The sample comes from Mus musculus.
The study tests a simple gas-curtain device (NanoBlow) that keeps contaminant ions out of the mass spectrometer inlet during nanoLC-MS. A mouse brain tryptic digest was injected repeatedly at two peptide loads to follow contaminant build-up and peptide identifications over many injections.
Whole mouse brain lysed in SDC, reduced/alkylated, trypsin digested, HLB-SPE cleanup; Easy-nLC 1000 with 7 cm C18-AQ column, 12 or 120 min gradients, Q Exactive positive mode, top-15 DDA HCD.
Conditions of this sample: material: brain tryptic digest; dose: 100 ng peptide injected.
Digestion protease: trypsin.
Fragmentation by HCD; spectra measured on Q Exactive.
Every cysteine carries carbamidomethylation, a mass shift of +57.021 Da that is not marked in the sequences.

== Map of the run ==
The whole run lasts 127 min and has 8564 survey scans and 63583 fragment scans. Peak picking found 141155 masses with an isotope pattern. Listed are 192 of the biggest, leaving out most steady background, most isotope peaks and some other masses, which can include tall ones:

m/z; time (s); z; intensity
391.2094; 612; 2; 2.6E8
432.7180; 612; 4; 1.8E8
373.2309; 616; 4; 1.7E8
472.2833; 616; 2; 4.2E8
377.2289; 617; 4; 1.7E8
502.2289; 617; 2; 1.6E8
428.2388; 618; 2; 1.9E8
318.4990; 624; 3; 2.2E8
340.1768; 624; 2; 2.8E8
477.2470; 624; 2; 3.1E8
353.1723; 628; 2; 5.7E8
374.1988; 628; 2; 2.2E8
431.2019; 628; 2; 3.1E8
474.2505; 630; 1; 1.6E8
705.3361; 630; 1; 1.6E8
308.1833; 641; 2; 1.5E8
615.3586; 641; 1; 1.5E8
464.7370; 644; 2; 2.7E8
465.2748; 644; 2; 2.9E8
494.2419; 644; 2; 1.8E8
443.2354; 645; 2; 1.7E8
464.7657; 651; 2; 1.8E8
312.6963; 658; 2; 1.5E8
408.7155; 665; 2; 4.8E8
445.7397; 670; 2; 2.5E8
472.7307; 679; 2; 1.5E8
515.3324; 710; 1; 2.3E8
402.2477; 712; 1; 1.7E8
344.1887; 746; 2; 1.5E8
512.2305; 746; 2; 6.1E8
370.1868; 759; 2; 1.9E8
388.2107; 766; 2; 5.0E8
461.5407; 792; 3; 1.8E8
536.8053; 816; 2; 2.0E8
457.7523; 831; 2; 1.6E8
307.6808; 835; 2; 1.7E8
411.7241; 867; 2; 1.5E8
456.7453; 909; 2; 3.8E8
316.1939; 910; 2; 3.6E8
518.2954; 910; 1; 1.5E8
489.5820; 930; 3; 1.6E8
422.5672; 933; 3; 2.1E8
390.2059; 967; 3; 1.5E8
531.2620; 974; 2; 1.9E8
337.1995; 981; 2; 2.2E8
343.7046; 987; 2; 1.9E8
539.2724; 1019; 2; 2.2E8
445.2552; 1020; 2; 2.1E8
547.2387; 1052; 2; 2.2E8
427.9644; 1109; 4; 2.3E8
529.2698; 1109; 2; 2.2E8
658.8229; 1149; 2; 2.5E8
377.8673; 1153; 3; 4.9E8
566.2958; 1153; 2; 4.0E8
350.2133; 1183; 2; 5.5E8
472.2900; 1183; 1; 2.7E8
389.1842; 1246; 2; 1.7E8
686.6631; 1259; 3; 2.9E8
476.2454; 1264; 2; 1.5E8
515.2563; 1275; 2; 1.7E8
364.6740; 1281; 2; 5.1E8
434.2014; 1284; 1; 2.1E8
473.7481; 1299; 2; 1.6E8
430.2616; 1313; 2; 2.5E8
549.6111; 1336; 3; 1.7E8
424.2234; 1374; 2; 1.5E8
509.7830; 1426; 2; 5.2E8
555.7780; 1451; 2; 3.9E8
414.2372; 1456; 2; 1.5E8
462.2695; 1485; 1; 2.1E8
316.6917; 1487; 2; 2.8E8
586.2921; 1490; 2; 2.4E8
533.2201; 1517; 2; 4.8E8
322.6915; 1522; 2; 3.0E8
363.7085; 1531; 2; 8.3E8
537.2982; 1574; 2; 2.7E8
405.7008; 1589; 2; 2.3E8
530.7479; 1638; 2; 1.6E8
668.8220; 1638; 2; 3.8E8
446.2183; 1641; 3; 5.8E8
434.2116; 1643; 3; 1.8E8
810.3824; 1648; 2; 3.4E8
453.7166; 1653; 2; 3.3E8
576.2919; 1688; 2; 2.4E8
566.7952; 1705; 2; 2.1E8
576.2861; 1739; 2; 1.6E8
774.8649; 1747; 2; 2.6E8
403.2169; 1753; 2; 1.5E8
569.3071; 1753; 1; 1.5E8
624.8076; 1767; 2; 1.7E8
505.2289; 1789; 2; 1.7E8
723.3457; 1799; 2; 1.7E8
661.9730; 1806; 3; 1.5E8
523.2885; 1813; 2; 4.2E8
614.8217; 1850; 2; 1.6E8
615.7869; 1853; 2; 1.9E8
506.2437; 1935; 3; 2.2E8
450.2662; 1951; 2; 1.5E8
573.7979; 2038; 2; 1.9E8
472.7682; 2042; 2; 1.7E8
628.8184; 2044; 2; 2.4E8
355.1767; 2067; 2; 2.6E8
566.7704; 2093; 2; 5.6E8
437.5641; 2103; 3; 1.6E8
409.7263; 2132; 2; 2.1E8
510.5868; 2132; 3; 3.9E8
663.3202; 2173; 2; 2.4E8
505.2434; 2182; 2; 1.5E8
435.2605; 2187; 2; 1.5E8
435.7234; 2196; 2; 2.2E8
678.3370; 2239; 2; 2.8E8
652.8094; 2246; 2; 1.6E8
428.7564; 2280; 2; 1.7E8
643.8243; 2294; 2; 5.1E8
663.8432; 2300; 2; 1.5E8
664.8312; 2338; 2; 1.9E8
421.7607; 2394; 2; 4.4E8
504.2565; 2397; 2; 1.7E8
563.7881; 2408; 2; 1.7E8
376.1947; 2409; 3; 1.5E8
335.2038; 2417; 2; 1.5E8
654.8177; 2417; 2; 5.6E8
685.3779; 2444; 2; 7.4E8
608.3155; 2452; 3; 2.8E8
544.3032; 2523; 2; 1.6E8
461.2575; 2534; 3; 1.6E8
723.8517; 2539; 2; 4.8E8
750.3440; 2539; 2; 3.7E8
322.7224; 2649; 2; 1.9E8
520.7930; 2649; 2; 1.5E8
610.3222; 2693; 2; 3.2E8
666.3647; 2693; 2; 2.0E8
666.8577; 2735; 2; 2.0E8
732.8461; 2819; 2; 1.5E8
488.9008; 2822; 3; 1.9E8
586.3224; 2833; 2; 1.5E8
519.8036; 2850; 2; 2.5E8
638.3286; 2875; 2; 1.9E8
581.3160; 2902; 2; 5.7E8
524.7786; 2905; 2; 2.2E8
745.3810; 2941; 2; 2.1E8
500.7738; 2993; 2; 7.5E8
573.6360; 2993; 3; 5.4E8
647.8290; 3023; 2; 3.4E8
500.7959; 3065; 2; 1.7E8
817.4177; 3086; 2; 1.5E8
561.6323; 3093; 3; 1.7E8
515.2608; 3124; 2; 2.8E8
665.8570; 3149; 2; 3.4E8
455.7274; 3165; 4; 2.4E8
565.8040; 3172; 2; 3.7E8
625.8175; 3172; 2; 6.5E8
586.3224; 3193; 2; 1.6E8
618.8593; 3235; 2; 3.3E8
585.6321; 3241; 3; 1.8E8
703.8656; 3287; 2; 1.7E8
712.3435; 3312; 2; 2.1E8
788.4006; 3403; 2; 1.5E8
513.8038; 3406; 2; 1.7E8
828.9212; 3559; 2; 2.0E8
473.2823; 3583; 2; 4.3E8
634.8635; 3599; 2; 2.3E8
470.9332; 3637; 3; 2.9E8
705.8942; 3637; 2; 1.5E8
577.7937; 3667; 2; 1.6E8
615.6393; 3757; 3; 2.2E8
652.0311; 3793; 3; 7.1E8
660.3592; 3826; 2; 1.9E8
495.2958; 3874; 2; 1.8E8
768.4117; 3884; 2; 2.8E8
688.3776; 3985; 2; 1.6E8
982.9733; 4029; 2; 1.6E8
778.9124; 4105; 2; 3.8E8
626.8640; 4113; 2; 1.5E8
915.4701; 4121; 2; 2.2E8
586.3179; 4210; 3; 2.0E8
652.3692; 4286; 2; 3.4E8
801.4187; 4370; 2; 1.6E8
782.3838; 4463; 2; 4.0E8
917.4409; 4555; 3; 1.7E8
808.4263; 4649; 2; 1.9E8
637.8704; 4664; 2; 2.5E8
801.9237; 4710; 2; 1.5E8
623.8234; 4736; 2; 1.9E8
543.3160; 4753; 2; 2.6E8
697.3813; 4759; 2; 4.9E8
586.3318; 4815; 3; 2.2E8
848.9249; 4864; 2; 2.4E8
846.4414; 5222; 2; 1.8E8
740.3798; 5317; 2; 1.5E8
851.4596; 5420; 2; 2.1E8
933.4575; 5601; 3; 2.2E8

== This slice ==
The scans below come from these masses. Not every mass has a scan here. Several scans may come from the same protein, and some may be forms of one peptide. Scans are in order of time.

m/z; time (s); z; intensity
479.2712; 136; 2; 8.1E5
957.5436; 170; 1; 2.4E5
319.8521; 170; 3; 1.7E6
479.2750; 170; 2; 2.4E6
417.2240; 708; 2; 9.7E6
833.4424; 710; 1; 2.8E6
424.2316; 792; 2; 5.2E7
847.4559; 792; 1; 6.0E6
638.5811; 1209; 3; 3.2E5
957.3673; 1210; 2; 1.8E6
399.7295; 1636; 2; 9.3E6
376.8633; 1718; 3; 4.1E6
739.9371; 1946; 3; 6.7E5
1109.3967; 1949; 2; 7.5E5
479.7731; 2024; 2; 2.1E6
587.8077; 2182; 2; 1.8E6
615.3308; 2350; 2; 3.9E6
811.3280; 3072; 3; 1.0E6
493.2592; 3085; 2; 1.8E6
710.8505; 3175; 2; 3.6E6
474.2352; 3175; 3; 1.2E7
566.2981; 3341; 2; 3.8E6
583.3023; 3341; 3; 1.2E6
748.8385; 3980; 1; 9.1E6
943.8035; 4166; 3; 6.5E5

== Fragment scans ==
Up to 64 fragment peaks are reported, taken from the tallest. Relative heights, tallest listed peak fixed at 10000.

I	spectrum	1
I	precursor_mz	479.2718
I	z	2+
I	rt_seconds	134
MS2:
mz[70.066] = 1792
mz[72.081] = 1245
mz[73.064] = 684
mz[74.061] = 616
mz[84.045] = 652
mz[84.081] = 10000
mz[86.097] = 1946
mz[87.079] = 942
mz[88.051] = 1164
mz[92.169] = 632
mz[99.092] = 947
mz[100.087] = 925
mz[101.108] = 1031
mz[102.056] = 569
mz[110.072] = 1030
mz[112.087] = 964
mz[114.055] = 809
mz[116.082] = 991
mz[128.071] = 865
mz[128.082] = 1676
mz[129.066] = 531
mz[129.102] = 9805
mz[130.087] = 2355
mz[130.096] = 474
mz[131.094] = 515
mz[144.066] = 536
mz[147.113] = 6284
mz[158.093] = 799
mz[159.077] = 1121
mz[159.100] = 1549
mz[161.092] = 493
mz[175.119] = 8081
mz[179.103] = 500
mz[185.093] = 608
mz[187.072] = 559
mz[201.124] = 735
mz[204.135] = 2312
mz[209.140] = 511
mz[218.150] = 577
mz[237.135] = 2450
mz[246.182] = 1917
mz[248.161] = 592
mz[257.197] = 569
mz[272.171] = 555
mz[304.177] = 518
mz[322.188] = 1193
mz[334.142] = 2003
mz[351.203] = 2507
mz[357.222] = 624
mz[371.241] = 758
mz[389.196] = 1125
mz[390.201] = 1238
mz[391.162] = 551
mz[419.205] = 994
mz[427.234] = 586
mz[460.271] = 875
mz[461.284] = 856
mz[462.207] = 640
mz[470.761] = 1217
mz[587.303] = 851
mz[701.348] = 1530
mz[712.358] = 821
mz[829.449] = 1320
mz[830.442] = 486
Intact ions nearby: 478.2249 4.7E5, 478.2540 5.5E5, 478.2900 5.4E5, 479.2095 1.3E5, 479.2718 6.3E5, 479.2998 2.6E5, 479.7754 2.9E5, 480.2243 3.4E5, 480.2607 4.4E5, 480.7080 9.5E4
ID: KKNPDEVK
Match confidence: 99%
From: Parvalbumin alpha (Pvalb, P32848)
Explained peaks:
70.066 → P immonium
72.081 → V immonium
84.045 → E-H2O immonium
84.081 → K-NH3 immonium
101.108 → a1
102.056 → E immonium
129.102 → y1-H2O
130.087 → y1-NH3
147.113 → y1
246.182 → y2
257.197 → b2
371.241 → b3
470.761 → precursor-NH3(2+)
587.303 → y5
701.348 → y6
712.358 → b6
829.449 → y7

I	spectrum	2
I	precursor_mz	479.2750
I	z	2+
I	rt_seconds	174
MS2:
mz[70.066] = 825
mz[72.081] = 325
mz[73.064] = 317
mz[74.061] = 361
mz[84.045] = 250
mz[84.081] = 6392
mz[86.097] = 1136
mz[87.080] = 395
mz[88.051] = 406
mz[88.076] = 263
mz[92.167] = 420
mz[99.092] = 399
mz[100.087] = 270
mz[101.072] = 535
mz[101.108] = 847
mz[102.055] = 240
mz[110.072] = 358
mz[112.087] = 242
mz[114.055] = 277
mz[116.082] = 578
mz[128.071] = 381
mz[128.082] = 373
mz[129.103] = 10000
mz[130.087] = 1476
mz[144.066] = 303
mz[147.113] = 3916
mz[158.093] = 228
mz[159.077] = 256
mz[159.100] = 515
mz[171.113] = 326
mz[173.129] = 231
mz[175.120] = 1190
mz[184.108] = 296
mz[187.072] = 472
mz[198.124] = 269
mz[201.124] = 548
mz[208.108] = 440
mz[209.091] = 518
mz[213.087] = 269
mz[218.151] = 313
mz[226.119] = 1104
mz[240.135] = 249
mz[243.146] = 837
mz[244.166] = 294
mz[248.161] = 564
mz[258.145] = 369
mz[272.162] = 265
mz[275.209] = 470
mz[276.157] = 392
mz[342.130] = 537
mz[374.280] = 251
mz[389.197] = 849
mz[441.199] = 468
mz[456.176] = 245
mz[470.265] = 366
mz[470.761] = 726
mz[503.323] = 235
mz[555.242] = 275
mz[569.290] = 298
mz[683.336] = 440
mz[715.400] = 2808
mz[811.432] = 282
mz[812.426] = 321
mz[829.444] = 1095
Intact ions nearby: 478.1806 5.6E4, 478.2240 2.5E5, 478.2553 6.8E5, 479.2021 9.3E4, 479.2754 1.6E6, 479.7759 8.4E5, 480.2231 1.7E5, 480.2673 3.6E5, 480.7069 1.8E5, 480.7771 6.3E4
ID: KNPDEVKK
Match confidence: 99%
From: Parvalbumin alpha (Pvalb, P32848)
Explained peaks:
70.066 → P immonium
72.081 → V immonium
84.045 → E-H2O immonium
84.081 → K-NH3 immonium
101.108 → a1
102.055 → E immonium
129.103 → y1-H2O
130.087 → y1-NH3
147.113 → y1
226.119 → b2-NH3
243.146 → b2
275.209 → y2
342.130 → internal PDE
374.280 → y3
441.199 → internal PDEV
456.176 → internal NPDE
470.265 → precursor-H2O(2+)
470.761 → precursor-NH3(2+)
503.323 → y4
683.336 → b6
715.400 → y6
811.432 → b7
829.444 → y7

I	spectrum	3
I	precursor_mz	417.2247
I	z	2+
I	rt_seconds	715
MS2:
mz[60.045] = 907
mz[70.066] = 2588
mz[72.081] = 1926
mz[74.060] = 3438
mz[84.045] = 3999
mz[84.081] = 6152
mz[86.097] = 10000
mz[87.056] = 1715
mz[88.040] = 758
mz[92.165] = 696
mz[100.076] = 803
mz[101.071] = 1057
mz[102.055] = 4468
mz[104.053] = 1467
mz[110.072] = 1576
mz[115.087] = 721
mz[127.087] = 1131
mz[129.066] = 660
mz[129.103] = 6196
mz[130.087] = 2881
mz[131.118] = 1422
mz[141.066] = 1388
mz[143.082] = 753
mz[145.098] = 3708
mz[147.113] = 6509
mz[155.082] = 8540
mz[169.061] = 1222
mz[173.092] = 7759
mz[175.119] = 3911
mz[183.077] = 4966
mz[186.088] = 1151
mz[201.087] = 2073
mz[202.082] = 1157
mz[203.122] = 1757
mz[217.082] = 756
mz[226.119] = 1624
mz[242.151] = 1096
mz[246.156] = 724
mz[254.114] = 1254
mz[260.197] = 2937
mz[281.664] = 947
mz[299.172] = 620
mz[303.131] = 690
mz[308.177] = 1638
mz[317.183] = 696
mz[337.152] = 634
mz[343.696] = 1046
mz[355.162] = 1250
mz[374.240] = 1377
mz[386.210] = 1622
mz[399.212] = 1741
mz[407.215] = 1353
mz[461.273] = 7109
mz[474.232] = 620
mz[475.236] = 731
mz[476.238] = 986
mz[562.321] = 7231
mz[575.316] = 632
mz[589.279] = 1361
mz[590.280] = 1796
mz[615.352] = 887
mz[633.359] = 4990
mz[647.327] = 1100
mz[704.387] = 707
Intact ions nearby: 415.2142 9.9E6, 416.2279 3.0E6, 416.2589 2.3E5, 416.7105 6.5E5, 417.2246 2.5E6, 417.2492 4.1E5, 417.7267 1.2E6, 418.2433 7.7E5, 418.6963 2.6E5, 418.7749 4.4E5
ID: EAATSNLK
Match confidence: 99%
From: Serine/threonine-protein phosphatase 2A 65 kDa regulatory subunit A alpha isoform (Ppp2r1a, Q76MZ3)
Explained peaks:
60.045 → S immonium
74.060 → T immonium
84.045 → E-H2O immonium
84.081 → K-NH3 immonium
86.097 → L/I immonium
87.056 → N immonium
102.055 → a1
115.087 → internal AA-CO
129.103 → y1-H2O
130.087 → y1-NH3
143.082 → internal AA
147.113 → y1
173.092 → a2
183.077 → b2-H2O
201.087 → b2
202.082 → internal SN
254.114 → b3-H2O
260.197 → y2
281.664 → y5(2+)
303.131 → internal TSN
308.177 → y6-H2O(2+)
317.183 → y6(2+)
343.696 → y7-H2O(2+)
355.162 → b4-H2O
374.240 → y3
461.273 → y4
562.321 → y5
615.352 → y6-H2O
633.359 → y6

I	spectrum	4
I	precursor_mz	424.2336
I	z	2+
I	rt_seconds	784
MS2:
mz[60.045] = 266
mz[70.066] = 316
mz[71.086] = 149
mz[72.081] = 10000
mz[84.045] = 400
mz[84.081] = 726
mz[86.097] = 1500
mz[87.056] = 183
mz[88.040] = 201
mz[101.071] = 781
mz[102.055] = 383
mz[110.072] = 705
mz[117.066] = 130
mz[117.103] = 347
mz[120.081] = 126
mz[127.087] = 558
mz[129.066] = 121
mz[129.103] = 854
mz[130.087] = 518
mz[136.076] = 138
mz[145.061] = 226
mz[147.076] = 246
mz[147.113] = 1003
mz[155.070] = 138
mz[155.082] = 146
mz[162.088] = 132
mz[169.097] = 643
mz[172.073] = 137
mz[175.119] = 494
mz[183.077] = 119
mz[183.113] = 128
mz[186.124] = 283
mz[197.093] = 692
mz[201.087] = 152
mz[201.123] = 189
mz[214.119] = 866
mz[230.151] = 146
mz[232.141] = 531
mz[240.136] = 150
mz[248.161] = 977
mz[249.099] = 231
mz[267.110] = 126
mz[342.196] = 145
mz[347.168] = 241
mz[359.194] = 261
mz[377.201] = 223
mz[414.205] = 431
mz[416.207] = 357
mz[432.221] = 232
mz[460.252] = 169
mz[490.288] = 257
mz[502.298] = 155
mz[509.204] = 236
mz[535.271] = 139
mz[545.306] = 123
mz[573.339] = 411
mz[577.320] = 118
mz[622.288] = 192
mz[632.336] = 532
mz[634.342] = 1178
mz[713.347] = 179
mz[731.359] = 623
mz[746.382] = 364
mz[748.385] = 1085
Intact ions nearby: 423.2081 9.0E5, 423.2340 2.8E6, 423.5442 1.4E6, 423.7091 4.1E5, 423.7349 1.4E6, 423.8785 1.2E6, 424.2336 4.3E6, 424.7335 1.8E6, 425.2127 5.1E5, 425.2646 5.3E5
ID: VNGSLETK
Match confidence: 99%
From: Non-selective voltage-gated ion channel VDAC1 (Vdac1, Q60932)
Explained peaks:
60.045 → S immonium
72.081 → V immonium
84.045 → E-H2O immonium
84.081 → K-NH3 immonium
86.097 → L/I immonium
87.056 → N immonium
102.055 → E immonium
117.066 → internal GS-CO
129.103 → y1-H2O
130.087 → y1-NH3
145.061 → internal GS
147.113 → y1
172.073 → internal NG
183.113 → internal SL-H2O
186.124 → a2
197.093 → b2-NH3
201.123 → internal SL
214.119 → b2
230.151 → y2-H2O
248.161 → y2
359.194 → y3-H2O
377.201 → y3
490.288 → y4
577.320 → y5
634.342 → y6
731.359 → y7-NH3
748.385 → y7

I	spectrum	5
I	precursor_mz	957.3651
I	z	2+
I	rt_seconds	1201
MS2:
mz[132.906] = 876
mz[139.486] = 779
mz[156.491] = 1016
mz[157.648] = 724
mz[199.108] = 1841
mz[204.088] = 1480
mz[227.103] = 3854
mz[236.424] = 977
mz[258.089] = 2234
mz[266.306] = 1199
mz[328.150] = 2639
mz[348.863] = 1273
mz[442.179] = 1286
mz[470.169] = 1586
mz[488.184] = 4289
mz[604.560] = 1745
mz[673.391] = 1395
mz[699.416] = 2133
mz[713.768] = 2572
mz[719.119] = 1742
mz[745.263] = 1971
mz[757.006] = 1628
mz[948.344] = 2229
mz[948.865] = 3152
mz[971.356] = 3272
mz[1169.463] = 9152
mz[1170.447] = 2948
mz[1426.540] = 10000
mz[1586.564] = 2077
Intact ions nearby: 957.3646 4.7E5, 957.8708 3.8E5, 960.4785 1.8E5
ID: PETCPCPTGGSCTCSDK
Match confidence: 90%
From: Metallothionein-3 (Mt3, P28184)
Explained peaks:
199.108 → a2
227.103 → b2
258.089 → internal CP
328.150 → b3
470.169 → b4-H2O
488.184 → b4
713.768 → y13(2+)
745.263 → b6
948.344 → precursor-H2O(2+)
971.356 → y9
1169.463 → y11
1426.540 → y13
1586.564 → y14

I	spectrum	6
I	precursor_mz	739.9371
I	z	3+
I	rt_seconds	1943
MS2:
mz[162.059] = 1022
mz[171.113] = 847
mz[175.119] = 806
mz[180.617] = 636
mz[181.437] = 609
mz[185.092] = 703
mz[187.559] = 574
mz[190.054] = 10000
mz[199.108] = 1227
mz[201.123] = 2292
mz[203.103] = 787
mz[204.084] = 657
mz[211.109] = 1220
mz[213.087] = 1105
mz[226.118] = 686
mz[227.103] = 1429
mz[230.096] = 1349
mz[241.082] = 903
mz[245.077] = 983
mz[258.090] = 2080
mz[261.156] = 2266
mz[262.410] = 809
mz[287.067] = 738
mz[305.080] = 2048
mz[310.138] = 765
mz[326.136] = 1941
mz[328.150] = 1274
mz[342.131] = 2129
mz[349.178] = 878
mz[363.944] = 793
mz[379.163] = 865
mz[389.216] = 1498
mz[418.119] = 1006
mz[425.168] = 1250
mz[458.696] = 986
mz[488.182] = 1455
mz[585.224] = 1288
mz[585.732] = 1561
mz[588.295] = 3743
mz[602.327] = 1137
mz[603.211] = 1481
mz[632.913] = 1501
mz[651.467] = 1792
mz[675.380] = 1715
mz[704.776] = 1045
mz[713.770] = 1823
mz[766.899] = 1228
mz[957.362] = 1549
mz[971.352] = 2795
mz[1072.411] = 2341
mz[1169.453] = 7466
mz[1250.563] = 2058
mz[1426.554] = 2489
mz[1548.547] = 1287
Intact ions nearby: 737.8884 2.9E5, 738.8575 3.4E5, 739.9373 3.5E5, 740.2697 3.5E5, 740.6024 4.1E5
Compared with scan 5, the neutral mass is about 304.07 Da heavier. Recurring here: that scan's y9, y11, y13 and y13(2+).
ID: (ac)-M(ox)DPETCPCPTGGSCTCSDK
Match confidence: 90%
From: Metallothionein-3 (Mt3, P28184)
Explained peaks:
162.059 → a1
190.054 → b1
241.082 → b2-CH4SO
287.067 → b2-H2O
305.080 → b2
310.138 → internal PET-H2O
328.150 → internal PET
342.131 → internal DPE
349.178 → y3
418.119 → internal CPC
488.182 → internal PETC
585.224 → y11(2+)
704.776 → y13-H2O(2+)
713.770 → y13(2+)
957.362 → y17(2+)
971.352 → y9
1072.411 → y10
1169.453 → y11
1426.554 → y13

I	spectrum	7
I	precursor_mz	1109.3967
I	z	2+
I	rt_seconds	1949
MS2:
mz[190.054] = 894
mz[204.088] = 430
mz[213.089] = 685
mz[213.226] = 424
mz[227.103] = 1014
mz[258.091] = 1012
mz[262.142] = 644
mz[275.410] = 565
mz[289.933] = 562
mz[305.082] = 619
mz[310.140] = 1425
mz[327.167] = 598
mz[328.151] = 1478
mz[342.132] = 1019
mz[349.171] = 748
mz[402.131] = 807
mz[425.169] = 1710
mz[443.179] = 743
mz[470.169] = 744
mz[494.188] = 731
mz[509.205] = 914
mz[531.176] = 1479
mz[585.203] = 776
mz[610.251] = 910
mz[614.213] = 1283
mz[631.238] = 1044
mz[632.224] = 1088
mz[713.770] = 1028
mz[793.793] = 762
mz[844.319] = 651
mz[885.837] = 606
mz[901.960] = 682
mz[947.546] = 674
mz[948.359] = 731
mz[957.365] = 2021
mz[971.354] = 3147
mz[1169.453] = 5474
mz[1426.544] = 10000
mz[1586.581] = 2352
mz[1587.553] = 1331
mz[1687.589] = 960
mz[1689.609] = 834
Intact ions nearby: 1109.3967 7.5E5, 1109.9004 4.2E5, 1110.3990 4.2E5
The same neutral mass as scan 6, at another charge and at about the same time. Shared peaks include that scan's b1, b2, y3, y9, y11, y13, y13(2+) and y17(2+).
ID: (ac)-M(ox)DPETCPCPTGGSCTCSDK
Match confidence: 99%
From: Metallothionein-3 (Mt3, P28184)
Explained peaks:
190.054 → b1
213.089 → internal DP
227.103 → internal PE
258.091 → internal CP
262.142 → y2
305.082 → b2
310.140 → internal PET-H2O
328.151 → internal PET
342.132 → internal DPE
349.171 → y3
402.131 → b3
443.179 → internal DPET
509.205 → y4
531.176 → b4
610.251 → y5
614.213 → b5-H2O
632.224 → b5
713.770 → y13(2+)
793.793 → y14(2+)
844.319 → y15(2+)
948.359 → y17-H2O(2+)
957.365 → y17(2+)
971.354 → y9
1169.453 → y11
1426.544 → y13
1586.581 → y14
1687.589 → y15

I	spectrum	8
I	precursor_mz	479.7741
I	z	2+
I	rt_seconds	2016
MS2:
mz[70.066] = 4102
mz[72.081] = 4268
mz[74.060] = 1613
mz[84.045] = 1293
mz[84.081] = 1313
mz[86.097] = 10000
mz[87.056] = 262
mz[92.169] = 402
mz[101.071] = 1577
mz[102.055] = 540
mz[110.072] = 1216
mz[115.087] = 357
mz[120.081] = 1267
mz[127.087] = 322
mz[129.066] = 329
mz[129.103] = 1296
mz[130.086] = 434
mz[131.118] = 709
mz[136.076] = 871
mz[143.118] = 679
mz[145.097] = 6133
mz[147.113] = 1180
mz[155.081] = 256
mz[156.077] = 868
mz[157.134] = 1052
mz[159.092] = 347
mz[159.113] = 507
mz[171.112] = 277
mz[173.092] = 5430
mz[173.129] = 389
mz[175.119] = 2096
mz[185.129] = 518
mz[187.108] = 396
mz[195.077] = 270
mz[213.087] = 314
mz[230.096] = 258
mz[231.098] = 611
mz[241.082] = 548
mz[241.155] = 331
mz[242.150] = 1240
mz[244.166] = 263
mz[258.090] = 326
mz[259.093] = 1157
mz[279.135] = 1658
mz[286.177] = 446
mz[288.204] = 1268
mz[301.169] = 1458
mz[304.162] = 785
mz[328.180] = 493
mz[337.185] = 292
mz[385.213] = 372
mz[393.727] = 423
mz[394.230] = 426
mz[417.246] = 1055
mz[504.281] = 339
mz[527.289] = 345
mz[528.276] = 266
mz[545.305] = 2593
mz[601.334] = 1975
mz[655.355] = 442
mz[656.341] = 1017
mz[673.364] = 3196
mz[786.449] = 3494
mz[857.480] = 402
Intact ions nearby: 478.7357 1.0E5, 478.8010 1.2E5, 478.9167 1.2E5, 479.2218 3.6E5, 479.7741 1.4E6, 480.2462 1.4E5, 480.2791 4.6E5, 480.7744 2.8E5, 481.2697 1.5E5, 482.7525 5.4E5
ID: TALQQLER
Match confidence: 99%
From: Dual specificity calcium/calmodulin-dependent 3',5'-cyclic nucleotide phosphodiesterase 1B (Pde1b, Q01065)
Explained peaks:
74.060 → a1
84.045 → E-H2O immonium
86.097 → L/I immonium
101.071 → Q immonium
102.055 → E immonium
145.097 → a2
155.081 → b2-H2O
157.134 → internal AL-CO
173.092 → b2
175.119 → y1
185.129 → internal AL
242.150 → internal LQ
286.177 → b3
304.162 → y2
328.180 → y5-H2O(2+)
337.185 → y5(2+)
385.213 → y6-NH3(2+)
393.727 → y6(2+)
394.230 → y6(2+) M+1
417.246 → y3
527.289 → y4-H2O
528.276 → y4-NH3
545.305 → y4
655.355 → y5-H2O
656.341 → y5-NH3
673.364 → y5
786.449 → y6
857.480 → y7

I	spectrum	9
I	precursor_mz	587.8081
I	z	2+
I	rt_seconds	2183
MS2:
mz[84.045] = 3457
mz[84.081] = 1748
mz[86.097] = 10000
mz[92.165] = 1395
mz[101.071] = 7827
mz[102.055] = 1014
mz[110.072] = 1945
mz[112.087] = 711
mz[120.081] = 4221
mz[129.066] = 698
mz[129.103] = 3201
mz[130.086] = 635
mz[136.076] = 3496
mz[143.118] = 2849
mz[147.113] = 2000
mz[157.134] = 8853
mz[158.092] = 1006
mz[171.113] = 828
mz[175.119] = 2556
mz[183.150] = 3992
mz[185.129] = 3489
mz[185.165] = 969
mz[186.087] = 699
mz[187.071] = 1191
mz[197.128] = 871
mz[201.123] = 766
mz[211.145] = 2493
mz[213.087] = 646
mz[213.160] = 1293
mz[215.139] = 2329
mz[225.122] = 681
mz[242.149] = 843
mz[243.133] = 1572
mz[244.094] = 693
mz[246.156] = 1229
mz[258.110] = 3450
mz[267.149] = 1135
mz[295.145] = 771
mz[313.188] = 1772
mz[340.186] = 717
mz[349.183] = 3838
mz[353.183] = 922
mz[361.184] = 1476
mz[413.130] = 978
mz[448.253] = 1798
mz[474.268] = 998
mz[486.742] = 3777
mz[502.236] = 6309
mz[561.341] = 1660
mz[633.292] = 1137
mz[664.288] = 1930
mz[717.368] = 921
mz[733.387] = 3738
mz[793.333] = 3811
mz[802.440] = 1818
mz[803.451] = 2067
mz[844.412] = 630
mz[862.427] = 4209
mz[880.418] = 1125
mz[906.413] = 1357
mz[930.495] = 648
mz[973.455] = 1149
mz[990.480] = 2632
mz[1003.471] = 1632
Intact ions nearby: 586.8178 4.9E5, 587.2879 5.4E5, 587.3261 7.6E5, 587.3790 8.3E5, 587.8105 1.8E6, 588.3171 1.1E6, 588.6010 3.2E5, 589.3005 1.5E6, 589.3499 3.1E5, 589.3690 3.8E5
ID: ALQEGDLVSSR
Match confidence: 99%
From: Exocyst complex component 1 (Exoc1, Q8R3S6)
Explained peaks:
84.045 → E-H2O immonium
86.097 → L/I immonium
101.071 → Q immonium
102.055 → E immonium
112.087 → R-NH3 immonium
157.134 → a2
158.092 → y1-NH3
175.119 → y1
185.129 → b2
313.188 → b3
349.183 → y3
448.253 → y4
486.742 → y9-H2O(2+)
561.341 → y5
733.387 → y7
844.412 → y8-H2O
862.427 → y8
973.455 → y9-NH3
990.480 → y9

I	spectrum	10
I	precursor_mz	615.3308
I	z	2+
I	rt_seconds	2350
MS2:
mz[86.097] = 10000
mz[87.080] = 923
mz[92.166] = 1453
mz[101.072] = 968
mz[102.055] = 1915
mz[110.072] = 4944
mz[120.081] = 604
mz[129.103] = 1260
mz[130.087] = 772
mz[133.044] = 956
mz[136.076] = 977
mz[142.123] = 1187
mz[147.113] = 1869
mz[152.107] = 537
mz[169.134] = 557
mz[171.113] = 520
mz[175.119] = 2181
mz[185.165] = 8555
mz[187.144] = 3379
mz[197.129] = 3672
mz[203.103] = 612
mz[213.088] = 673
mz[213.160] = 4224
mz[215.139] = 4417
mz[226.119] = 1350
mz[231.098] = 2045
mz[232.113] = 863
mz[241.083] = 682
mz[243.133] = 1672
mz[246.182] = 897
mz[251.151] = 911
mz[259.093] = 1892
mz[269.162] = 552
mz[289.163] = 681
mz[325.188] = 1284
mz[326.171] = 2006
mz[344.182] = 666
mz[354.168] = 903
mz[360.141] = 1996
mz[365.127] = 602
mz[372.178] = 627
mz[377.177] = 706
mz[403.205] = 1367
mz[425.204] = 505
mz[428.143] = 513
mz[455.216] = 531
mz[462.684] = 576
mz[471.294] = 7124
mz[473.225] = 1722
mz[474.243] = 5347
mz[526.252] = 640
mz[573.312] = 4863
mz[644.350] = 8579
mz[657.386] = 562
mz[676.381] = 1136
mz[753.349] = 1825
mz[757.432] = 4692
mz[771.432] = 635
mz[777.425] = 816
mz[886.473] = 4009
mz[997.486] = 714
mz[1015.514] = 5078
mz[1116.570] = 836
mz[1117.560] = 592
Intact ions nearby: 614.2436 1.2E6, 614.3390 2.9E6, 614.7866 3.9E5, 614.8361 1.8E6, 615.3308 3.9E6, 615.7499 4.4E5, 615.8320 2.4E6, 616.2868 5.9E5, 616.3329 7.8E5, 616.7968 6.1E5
ID: LTEELAVANNR
Match confidence: 99%
From: Protein RUFY3 (Rufy3, Q9D394)
Explained peaks:
86.097 → L/I immonium
102.055 → E immonium
171.113 → internal AV
175.119 → y1
187.144 → a2
197.129 → b2-H2O
203.103 → internal TE-CO
213.088 → internal TE-H2O
215.139 → b2
231.098 → internal TE
241.083 → internal EE-H2O
243.133 → internal EL
259.093 → internal EE
289.163 → y2
326.171 → b3-H2O
344.182 → b3
354.168 → internal EEL-H2O
360.141 → internal TEE
372.178 → internal EEL
403.205 → y3
455.216 → b4-H2O
473.225 → b4
474.243 → y4
573.312 → y5
644.350 → y6
757.432 → y7
886.473 → y8
1015.514 → y9
1116.570 → y10

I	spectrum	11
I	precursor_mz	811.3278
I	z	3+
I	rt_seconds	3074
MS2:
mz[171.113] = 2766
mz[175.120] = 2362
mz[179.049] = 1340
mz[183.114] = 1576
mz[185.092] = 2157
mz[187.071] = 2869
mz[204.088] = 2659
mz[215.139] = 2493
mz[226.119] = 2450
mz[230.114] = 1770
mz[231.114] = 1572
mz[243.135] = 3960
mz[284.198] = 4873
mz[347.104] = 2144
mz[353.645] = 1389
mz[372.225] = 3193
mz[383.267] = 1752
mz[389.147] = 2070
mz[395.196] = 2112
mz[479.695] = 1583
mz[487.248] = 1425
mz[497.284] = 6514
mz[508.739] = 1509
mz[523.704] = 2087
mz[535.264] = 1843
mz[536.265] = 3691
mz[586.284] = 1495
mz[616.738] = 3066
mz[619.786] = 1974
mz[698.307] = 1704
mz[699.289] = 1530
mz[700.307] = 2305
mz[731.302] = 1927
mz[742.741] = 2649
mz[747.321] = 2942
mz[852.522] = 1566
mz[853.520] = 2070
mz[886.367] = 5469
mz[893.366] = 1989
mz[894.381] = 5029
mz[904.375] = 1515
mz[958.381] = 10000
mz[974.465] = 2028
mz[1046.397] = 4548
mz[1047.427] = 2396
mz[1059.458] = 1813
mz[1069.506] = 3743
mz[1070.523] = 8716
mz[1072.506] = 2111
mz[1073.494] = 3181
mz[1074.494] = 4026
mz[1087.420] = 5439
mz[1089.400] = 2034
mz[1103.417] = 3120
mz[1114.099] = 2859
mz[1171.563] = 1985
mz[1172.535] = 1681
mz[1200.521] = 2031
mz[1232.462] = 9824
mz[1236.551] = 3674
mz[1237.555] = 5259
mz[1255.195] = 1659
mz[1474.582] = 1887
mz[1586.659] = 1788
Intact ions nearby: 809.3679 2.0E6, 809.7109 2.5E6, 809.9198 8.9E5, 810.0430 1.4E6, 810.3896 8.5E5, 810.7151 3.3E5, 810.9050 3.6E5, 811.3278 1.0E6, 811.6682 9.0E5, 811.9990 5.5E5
ID: GGGVHYEDACGELEFGDDETM(ox)K
Match confidence: 90%
From: Sodium/calcium exchanger 2 (Slc8a2, Q8K596)
Explained peaks:
347.104 → internal DAC
395.196 → y3
479.695 → y8(2+)
523.704 → b10(2+)
616.738 → b12(2+)
700.307 → b7
886.367 → b9
894.381 → y8-CH4SO
958.381 → y8
1046.397 → b10
1087.420 → y9
1103.417 → b11
1200.521 → y10
1232.462 → b12
1474.582 → b14

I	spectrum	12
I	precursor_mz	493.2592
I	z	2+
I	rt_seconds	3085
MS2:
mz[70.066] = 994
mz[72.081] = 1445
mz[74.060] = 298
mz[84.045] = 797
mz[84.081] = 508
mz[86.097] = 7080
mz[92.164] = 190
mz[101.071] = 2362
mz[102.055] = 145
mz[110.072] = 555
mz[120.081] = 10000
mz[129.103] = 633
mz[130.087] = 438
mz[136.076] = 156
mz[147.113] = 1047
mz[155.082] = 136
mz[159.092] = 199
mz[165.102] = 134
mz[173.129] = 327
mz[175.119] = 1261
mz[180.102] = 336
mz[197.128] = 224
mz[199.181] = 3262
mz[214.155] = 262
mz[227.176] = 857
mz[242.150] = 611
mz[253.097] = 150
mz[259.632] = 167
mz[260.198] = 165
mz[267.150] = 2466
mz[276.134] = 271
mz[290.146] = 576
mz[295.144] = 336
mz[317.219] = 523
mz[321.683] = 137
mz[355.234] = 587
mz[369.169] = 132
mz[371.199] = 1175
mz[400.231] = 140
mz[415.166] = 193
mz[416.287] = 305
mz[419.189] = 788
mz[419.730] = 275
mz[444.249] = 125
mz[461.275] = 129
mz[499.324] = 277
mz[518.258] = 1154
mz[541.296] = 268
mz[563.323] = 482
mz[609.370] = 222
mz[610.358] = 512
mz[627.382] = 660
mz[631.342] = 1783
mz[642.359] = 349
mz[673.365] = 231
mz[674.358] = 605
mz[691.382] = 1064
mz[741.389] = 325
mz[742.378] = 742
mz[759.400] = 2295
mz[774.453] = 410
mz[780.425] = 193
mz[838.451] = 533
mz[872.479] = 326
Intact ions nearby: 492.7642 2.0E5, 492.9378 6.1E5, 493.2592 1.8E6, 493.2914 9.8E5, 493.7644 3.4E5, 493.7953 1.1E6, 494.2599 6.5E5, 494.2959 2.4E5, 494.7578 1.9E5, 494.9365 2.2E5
ID: FFQM(ox)VGLK
Match confidence: 90%
From: Parvalbumin alpha (Pvalb, P32848)
Explained peaks:
72.081 → V immonium
84.045 → Q-NH3 immonium
84.081 → K-NH3 immonium
86.097 → L/I immonium
101.071 → Q immonium
120.081 → F immonium
129.103 → y1-H2O
130.087 → y1-NH3
147.113 → y1
260.198 → y2
267.150 → a2
276.134 → internal FQ
295.144 → b2
317.219 → y3
416.287 → y4
419.730 → y7(2+)
499.324 → y5-CH4SO
563.323 → y5
627.382 → y6-CH4SO
674.358 → y6-NH3
691.382 → y6
774.453 → y7-CH4SO
838.451 → y7

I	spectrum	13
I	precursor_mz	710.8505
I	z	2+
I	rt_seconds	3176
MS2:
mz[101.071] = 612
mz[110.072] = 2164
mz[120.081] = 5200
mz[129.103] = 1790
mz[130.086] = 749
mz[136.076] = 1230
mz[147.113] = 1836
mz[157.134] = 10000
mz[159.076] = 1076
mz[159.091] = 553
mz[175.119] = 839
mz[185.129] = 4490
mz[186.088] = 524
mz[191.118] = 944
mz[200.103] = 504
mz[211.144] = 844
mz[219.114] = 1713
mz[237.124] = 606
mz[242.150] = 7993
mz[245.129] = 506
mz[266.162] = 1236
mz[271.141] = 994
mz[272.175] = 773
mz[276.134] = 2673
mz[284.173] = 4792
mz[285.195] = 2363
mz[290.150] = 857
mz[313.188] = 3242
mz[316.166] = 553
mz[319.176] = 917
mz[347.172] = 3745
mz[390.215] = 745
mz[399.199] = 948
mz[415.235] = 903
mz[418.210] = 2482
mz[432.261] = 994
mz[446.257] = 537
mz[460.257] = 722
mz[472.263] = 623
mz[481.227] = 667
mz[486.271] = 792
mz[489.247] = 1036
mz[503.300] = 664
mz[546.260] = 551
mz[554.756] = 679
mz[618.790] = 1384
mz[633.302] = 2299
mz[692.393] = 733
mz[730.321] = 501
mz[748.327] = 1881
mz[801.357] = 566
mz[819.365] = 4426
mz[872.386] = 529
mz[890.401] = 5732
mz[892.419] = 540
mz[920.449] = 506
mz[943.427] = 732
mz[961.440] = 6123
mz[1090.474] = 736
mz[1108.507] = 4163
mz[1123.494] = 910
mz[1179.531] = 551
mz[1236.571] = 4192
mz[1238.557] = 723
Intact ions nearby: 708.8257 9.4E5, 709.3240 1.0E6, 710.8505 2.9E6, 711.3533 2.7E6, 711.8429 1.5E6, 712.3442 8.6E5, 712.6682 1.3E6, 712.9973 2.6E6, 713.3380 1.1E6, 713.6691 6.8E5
ID: AIGAFAAADSFDHK
Match confidence: 99%
From: Parvalbumin alpha (Pvalb, P32848)
Explained peaks:
110.072 → H immonium
120.081 → F immonium
129.103 → y1-H2O
130.086 → y1-NH3
147.113 → y1
157.134 → a2
185.129 → b2
191.118 → internal AF-CO
219.114 → internal AF
242.150 → b3
266.162 → y2-H2O
276.134 → internal GAF
284.173 → y2
285.195 → a4
290.150 → internal AFA
313.188 → b4
347.172 → internal GAFA
399.199 → y3
432.261 → a5
460.257 → b5
481.227 → y9(2+)
554.756 → y10(2+)
618.790 → y12(2+)
633.302 → y5
730.321 → y6-H2O
748.327 → y6
801.357 → y7-H2O
819.365 → y7
872.386 → y8-H2O
890.401 → y8
943.427 → y9-H2O
961.440 → y9
1108.507 → y10
1236.571 → y12

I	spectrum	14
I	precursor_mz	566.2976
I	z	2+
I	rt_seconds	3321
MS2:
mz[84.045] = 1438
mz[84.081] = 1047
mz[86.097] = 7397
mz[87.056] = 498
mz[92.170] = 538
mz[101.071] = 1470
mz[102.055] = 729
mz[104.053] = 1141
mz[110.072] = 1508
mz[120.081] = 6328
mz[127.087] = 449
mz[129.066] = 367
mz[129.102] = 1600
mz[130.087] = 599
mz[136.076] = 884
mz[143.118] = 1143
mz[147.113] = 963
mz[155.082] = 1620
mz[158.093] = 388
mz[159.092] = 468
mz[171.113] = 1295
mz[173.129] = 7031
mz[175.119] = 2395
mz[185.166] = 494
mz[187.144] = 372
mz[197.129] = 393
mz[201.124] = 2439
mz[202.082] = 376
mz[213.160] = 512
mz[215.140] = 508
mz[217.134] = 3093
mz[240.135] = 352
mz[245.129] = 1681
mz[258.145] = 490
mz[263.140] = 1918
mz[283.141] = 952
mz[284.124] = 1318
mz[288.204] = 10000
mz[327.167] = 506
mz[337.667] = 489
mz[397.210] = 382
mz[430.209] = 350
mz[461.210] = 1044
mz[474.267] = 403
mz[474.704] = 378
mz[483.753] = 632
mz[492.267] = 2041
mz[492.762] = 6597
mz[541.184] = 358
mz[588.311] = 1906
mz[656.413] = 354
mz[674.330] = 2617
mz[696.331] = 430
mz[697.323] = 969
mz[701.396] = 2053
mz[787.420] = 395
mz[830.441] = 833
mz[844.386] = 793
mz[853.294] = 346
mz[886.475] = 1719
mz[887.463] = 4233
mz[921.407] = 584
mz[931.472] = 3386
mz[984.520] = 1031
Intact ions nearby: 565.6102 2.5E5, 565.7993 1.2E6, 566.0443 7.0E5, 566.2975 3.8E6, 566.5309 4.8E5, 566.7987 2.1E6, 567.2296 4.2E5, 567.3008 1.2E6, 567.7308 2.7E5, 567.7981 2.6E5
ID: SIGSLPCLER
Match confidence: 98%
From: Nischarin (Nisch, Q80TM9)
Explained peaks:
84.045 → E-H2O immonium
86.097 → L/I immonium
102.055 → E immonium
158.093 → y1-NH3
173.129 → a2
175.119 → y1
201.124 → b2
240.135 → b3-H2O
258.145 → b3
327.167 → b4-H2O
337.667 → y5(2+)
674.330 → y5
787.420 → y6
931.472 → y8

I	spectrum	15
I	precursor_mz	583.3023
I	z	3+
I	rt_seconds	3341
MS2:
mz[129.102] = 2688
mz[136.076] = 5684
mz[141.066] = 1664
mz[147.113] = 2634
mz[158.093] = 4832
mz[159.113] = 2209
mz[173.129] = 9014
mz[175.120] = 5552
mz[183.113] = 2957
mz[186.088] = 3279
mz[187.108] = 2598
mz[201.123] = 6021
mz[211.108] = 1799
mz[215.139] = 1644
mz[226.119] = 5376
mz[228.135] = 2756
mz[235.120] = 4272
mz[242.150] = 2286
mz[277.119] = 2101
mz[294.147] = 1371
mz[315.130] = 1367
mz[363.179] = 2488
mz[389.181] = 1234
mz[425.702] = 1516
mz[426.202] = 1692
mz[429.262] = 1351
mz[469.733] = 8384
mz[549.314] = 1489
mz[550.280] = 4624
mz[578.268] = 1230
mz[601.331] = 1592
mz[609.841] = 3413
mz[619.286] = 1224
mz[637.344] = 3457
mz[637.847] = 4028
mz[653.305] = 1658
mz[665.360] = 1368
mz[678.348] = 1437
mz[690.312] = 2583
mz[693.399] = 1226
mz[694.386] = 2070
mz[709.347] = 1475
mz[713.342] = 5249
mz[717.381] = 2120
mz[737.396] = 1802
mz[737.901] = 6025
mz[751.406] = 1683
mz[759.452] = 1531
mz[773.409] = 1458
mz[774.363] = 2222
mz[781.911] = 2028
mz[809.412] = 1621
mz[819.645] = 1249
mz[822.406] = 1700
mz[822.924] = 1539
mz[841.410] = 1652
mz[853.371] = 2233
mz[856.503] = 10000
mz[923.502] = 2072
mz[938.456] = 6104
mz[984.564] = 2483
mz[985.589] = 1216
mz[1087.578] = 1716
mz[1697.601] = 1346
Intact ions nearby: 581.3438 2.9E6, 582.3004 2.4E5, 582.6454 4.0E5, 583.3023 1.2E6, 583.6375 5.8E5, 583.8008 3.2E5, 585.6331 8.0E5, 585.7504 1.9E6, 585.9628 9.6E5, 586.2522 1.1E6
ID: NAESQPHQPPLNIFR
Match confidence: 99%
From: Regulating synaptic membrane exocytosis protein 1 (Rims1, Q99NE5)
Explained peaks:
158.093 → a2
175.120 → y1
186.088 → b2
315.130 → b3
363.179 → internal QPH
549.314 → y4
601.331 → y10-NH3(2+)
609.841 → y10(2+)
665.360 → y11-NH3(2+)
717.381 → y12(2+)
759.452 → y6
781.911 → y13(2+)
856.503 → y7
984.564 → y8

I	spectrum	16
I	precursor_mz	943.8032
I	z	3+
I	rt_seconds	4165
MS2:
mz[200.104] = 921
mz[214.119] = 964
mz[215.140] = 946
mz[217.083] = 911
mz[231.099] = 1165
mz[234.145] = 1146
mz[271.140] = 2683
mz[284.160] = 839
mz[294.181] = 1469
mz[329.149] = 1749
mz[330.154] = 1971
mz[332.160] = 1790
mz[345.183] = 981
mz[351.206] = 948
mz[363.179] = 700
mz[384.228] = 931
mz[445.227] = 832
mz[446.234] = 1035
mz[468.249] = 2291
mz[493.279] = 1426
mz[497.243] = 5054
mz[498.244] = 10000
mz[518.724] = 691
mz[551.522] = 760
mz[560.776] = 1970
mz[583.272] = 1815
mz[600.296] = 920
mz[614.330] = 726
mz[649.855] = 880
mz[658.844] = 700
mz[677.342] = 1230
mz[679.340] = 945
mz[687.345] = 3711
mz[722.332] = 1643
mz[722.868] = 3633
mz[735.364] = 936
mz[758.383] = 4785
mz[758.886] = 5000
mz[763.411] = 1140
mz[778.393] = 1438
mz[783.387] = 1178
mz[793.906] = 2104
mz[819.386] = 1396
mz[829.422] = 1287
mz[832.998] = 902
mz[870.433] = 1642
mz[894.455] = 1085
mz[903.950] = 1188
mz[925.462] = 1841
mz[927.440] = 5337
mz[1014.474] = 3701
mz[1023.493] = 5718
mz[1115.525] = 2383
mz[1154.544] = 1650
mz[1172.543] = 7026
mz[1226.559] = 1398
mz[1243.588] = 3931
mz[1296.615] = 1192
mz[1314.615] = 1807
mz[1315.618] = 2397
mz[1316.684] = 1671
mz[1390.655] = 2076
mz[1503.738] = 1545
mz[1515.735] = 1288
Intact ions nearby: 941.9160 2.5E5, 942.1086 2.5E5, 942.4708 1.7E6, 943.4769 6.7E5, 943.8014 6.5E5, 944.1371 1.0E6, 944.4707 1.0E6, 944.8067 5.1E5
ID: TSLPQHVMEPPVGAAAAGTSGSSLDSFSK
Match confidence: 99%
From: Proline-rich transmembrane protein 3 (Prrt3, Q6PE13)
Explained peaks:
200.104 → internal GAA
214.119 → internal AAA
234.145 → y2
271.140 → internal GAAA
284.160 → b3-H2O
294.181 → internal PPV
351.206 → internal PPVG
363.179 → internal PQH
468.249 → y4
493.279 → internal PPVGAA
560.776 → b10(2+)
583.272 → y5
600.296 → b11-H2O(2+)
658.844 → b12(2+)
679.340 → y6-NH3
687.345 → b13(2+)
722.332 → internal PQHVME
722.868 → b14(2+)
758.383 → b15(2+)
758.886 → b15(2+) M+1
763.411 → b7
783.387 → y7
793.906 → b16(2+)
829.422 → b17(2+)
870.433 → y8
894.455 → b8
903.950 → y20(2+)
927.440 → y9
1014.474 → y10
1023.493 → b9
1115.525 → y11
1154.544 → y12-H2O
1172.543 → y12
1226.559 → y13-NH3
1243.588 → y13
1296.615 → y14-H2O
1314.615 → y14
1315.618 → y14 M+1
1316.684 → b12

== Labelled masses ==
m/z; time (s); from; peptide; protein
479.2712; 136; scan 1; KKNPDEVK; Pvalb
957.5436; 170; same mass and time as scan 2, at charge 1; KNPDEVKK; Pvalb
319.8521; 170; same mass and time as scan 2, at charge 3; KNPDEVKK; Pvalb
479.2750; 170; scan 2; KNPDEVKK; Pvalb
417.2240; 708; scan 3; EAATSNLK; Ppp2r1a
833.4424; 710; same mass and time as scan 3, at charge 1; EAATSNLK; Ppp2r1a
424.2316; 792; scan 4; VNGSLETK; Vdac1
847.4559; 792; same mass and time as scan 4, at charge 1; VNGSLETK; Vdac1
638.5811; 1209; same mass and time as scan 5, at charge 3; PETCPCPTGGSCTCSDK; Mt3
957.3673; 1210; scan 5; PETCPCPTGGSCTCSDK; Mt3
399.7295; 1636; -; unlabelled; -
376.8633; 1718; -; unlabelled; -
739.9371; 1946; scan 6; (ac)-M(ox)DPETCPCPTGGSCTCSDK; Mt3
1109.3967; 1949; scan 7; (ac)-M(ox)DPETCPCPTGGSCTCSDK; Mt3
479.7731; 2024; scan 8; TALQQLER; Pde1b
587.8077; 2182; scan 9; ALQEGDLVSSR; Exoc1
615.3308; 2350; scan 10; LTEELAVANNR; Rufy3
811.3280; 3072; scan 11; GGGVHYEDACGELEFGDDETM(ox)K; Slc8a2
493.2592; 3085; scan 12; FFQM(ox)VGLK; Pvalb
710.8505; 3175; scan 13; AIGAFAAADSFDHK; Pvalb
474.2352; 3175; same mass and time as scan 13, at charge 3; AIGAFAAADSFDHK; Pvalb
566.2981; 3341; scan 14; SIGSLPCLER; Nisch
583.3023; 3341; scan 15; NAESQPHQPPLNIFR; Rims1
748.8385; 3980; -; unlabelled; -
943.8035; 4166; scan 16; TSLPQHVMEPPVGAAAAGTSGSSLDSFSK; Prrt3

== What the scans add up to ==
- Scans 1, 2, 12 and 13: 4 peptides of Parvalbumin alpha (Pvalb, P32848). These scans cover residues 15-28 and 30-46 of its 110 residues.
- Scans 5, 6 and 7: 2 peptides of Metallothionein-3 (Mt3, P28184). These scans cover residues 1-19 of its 68 residues.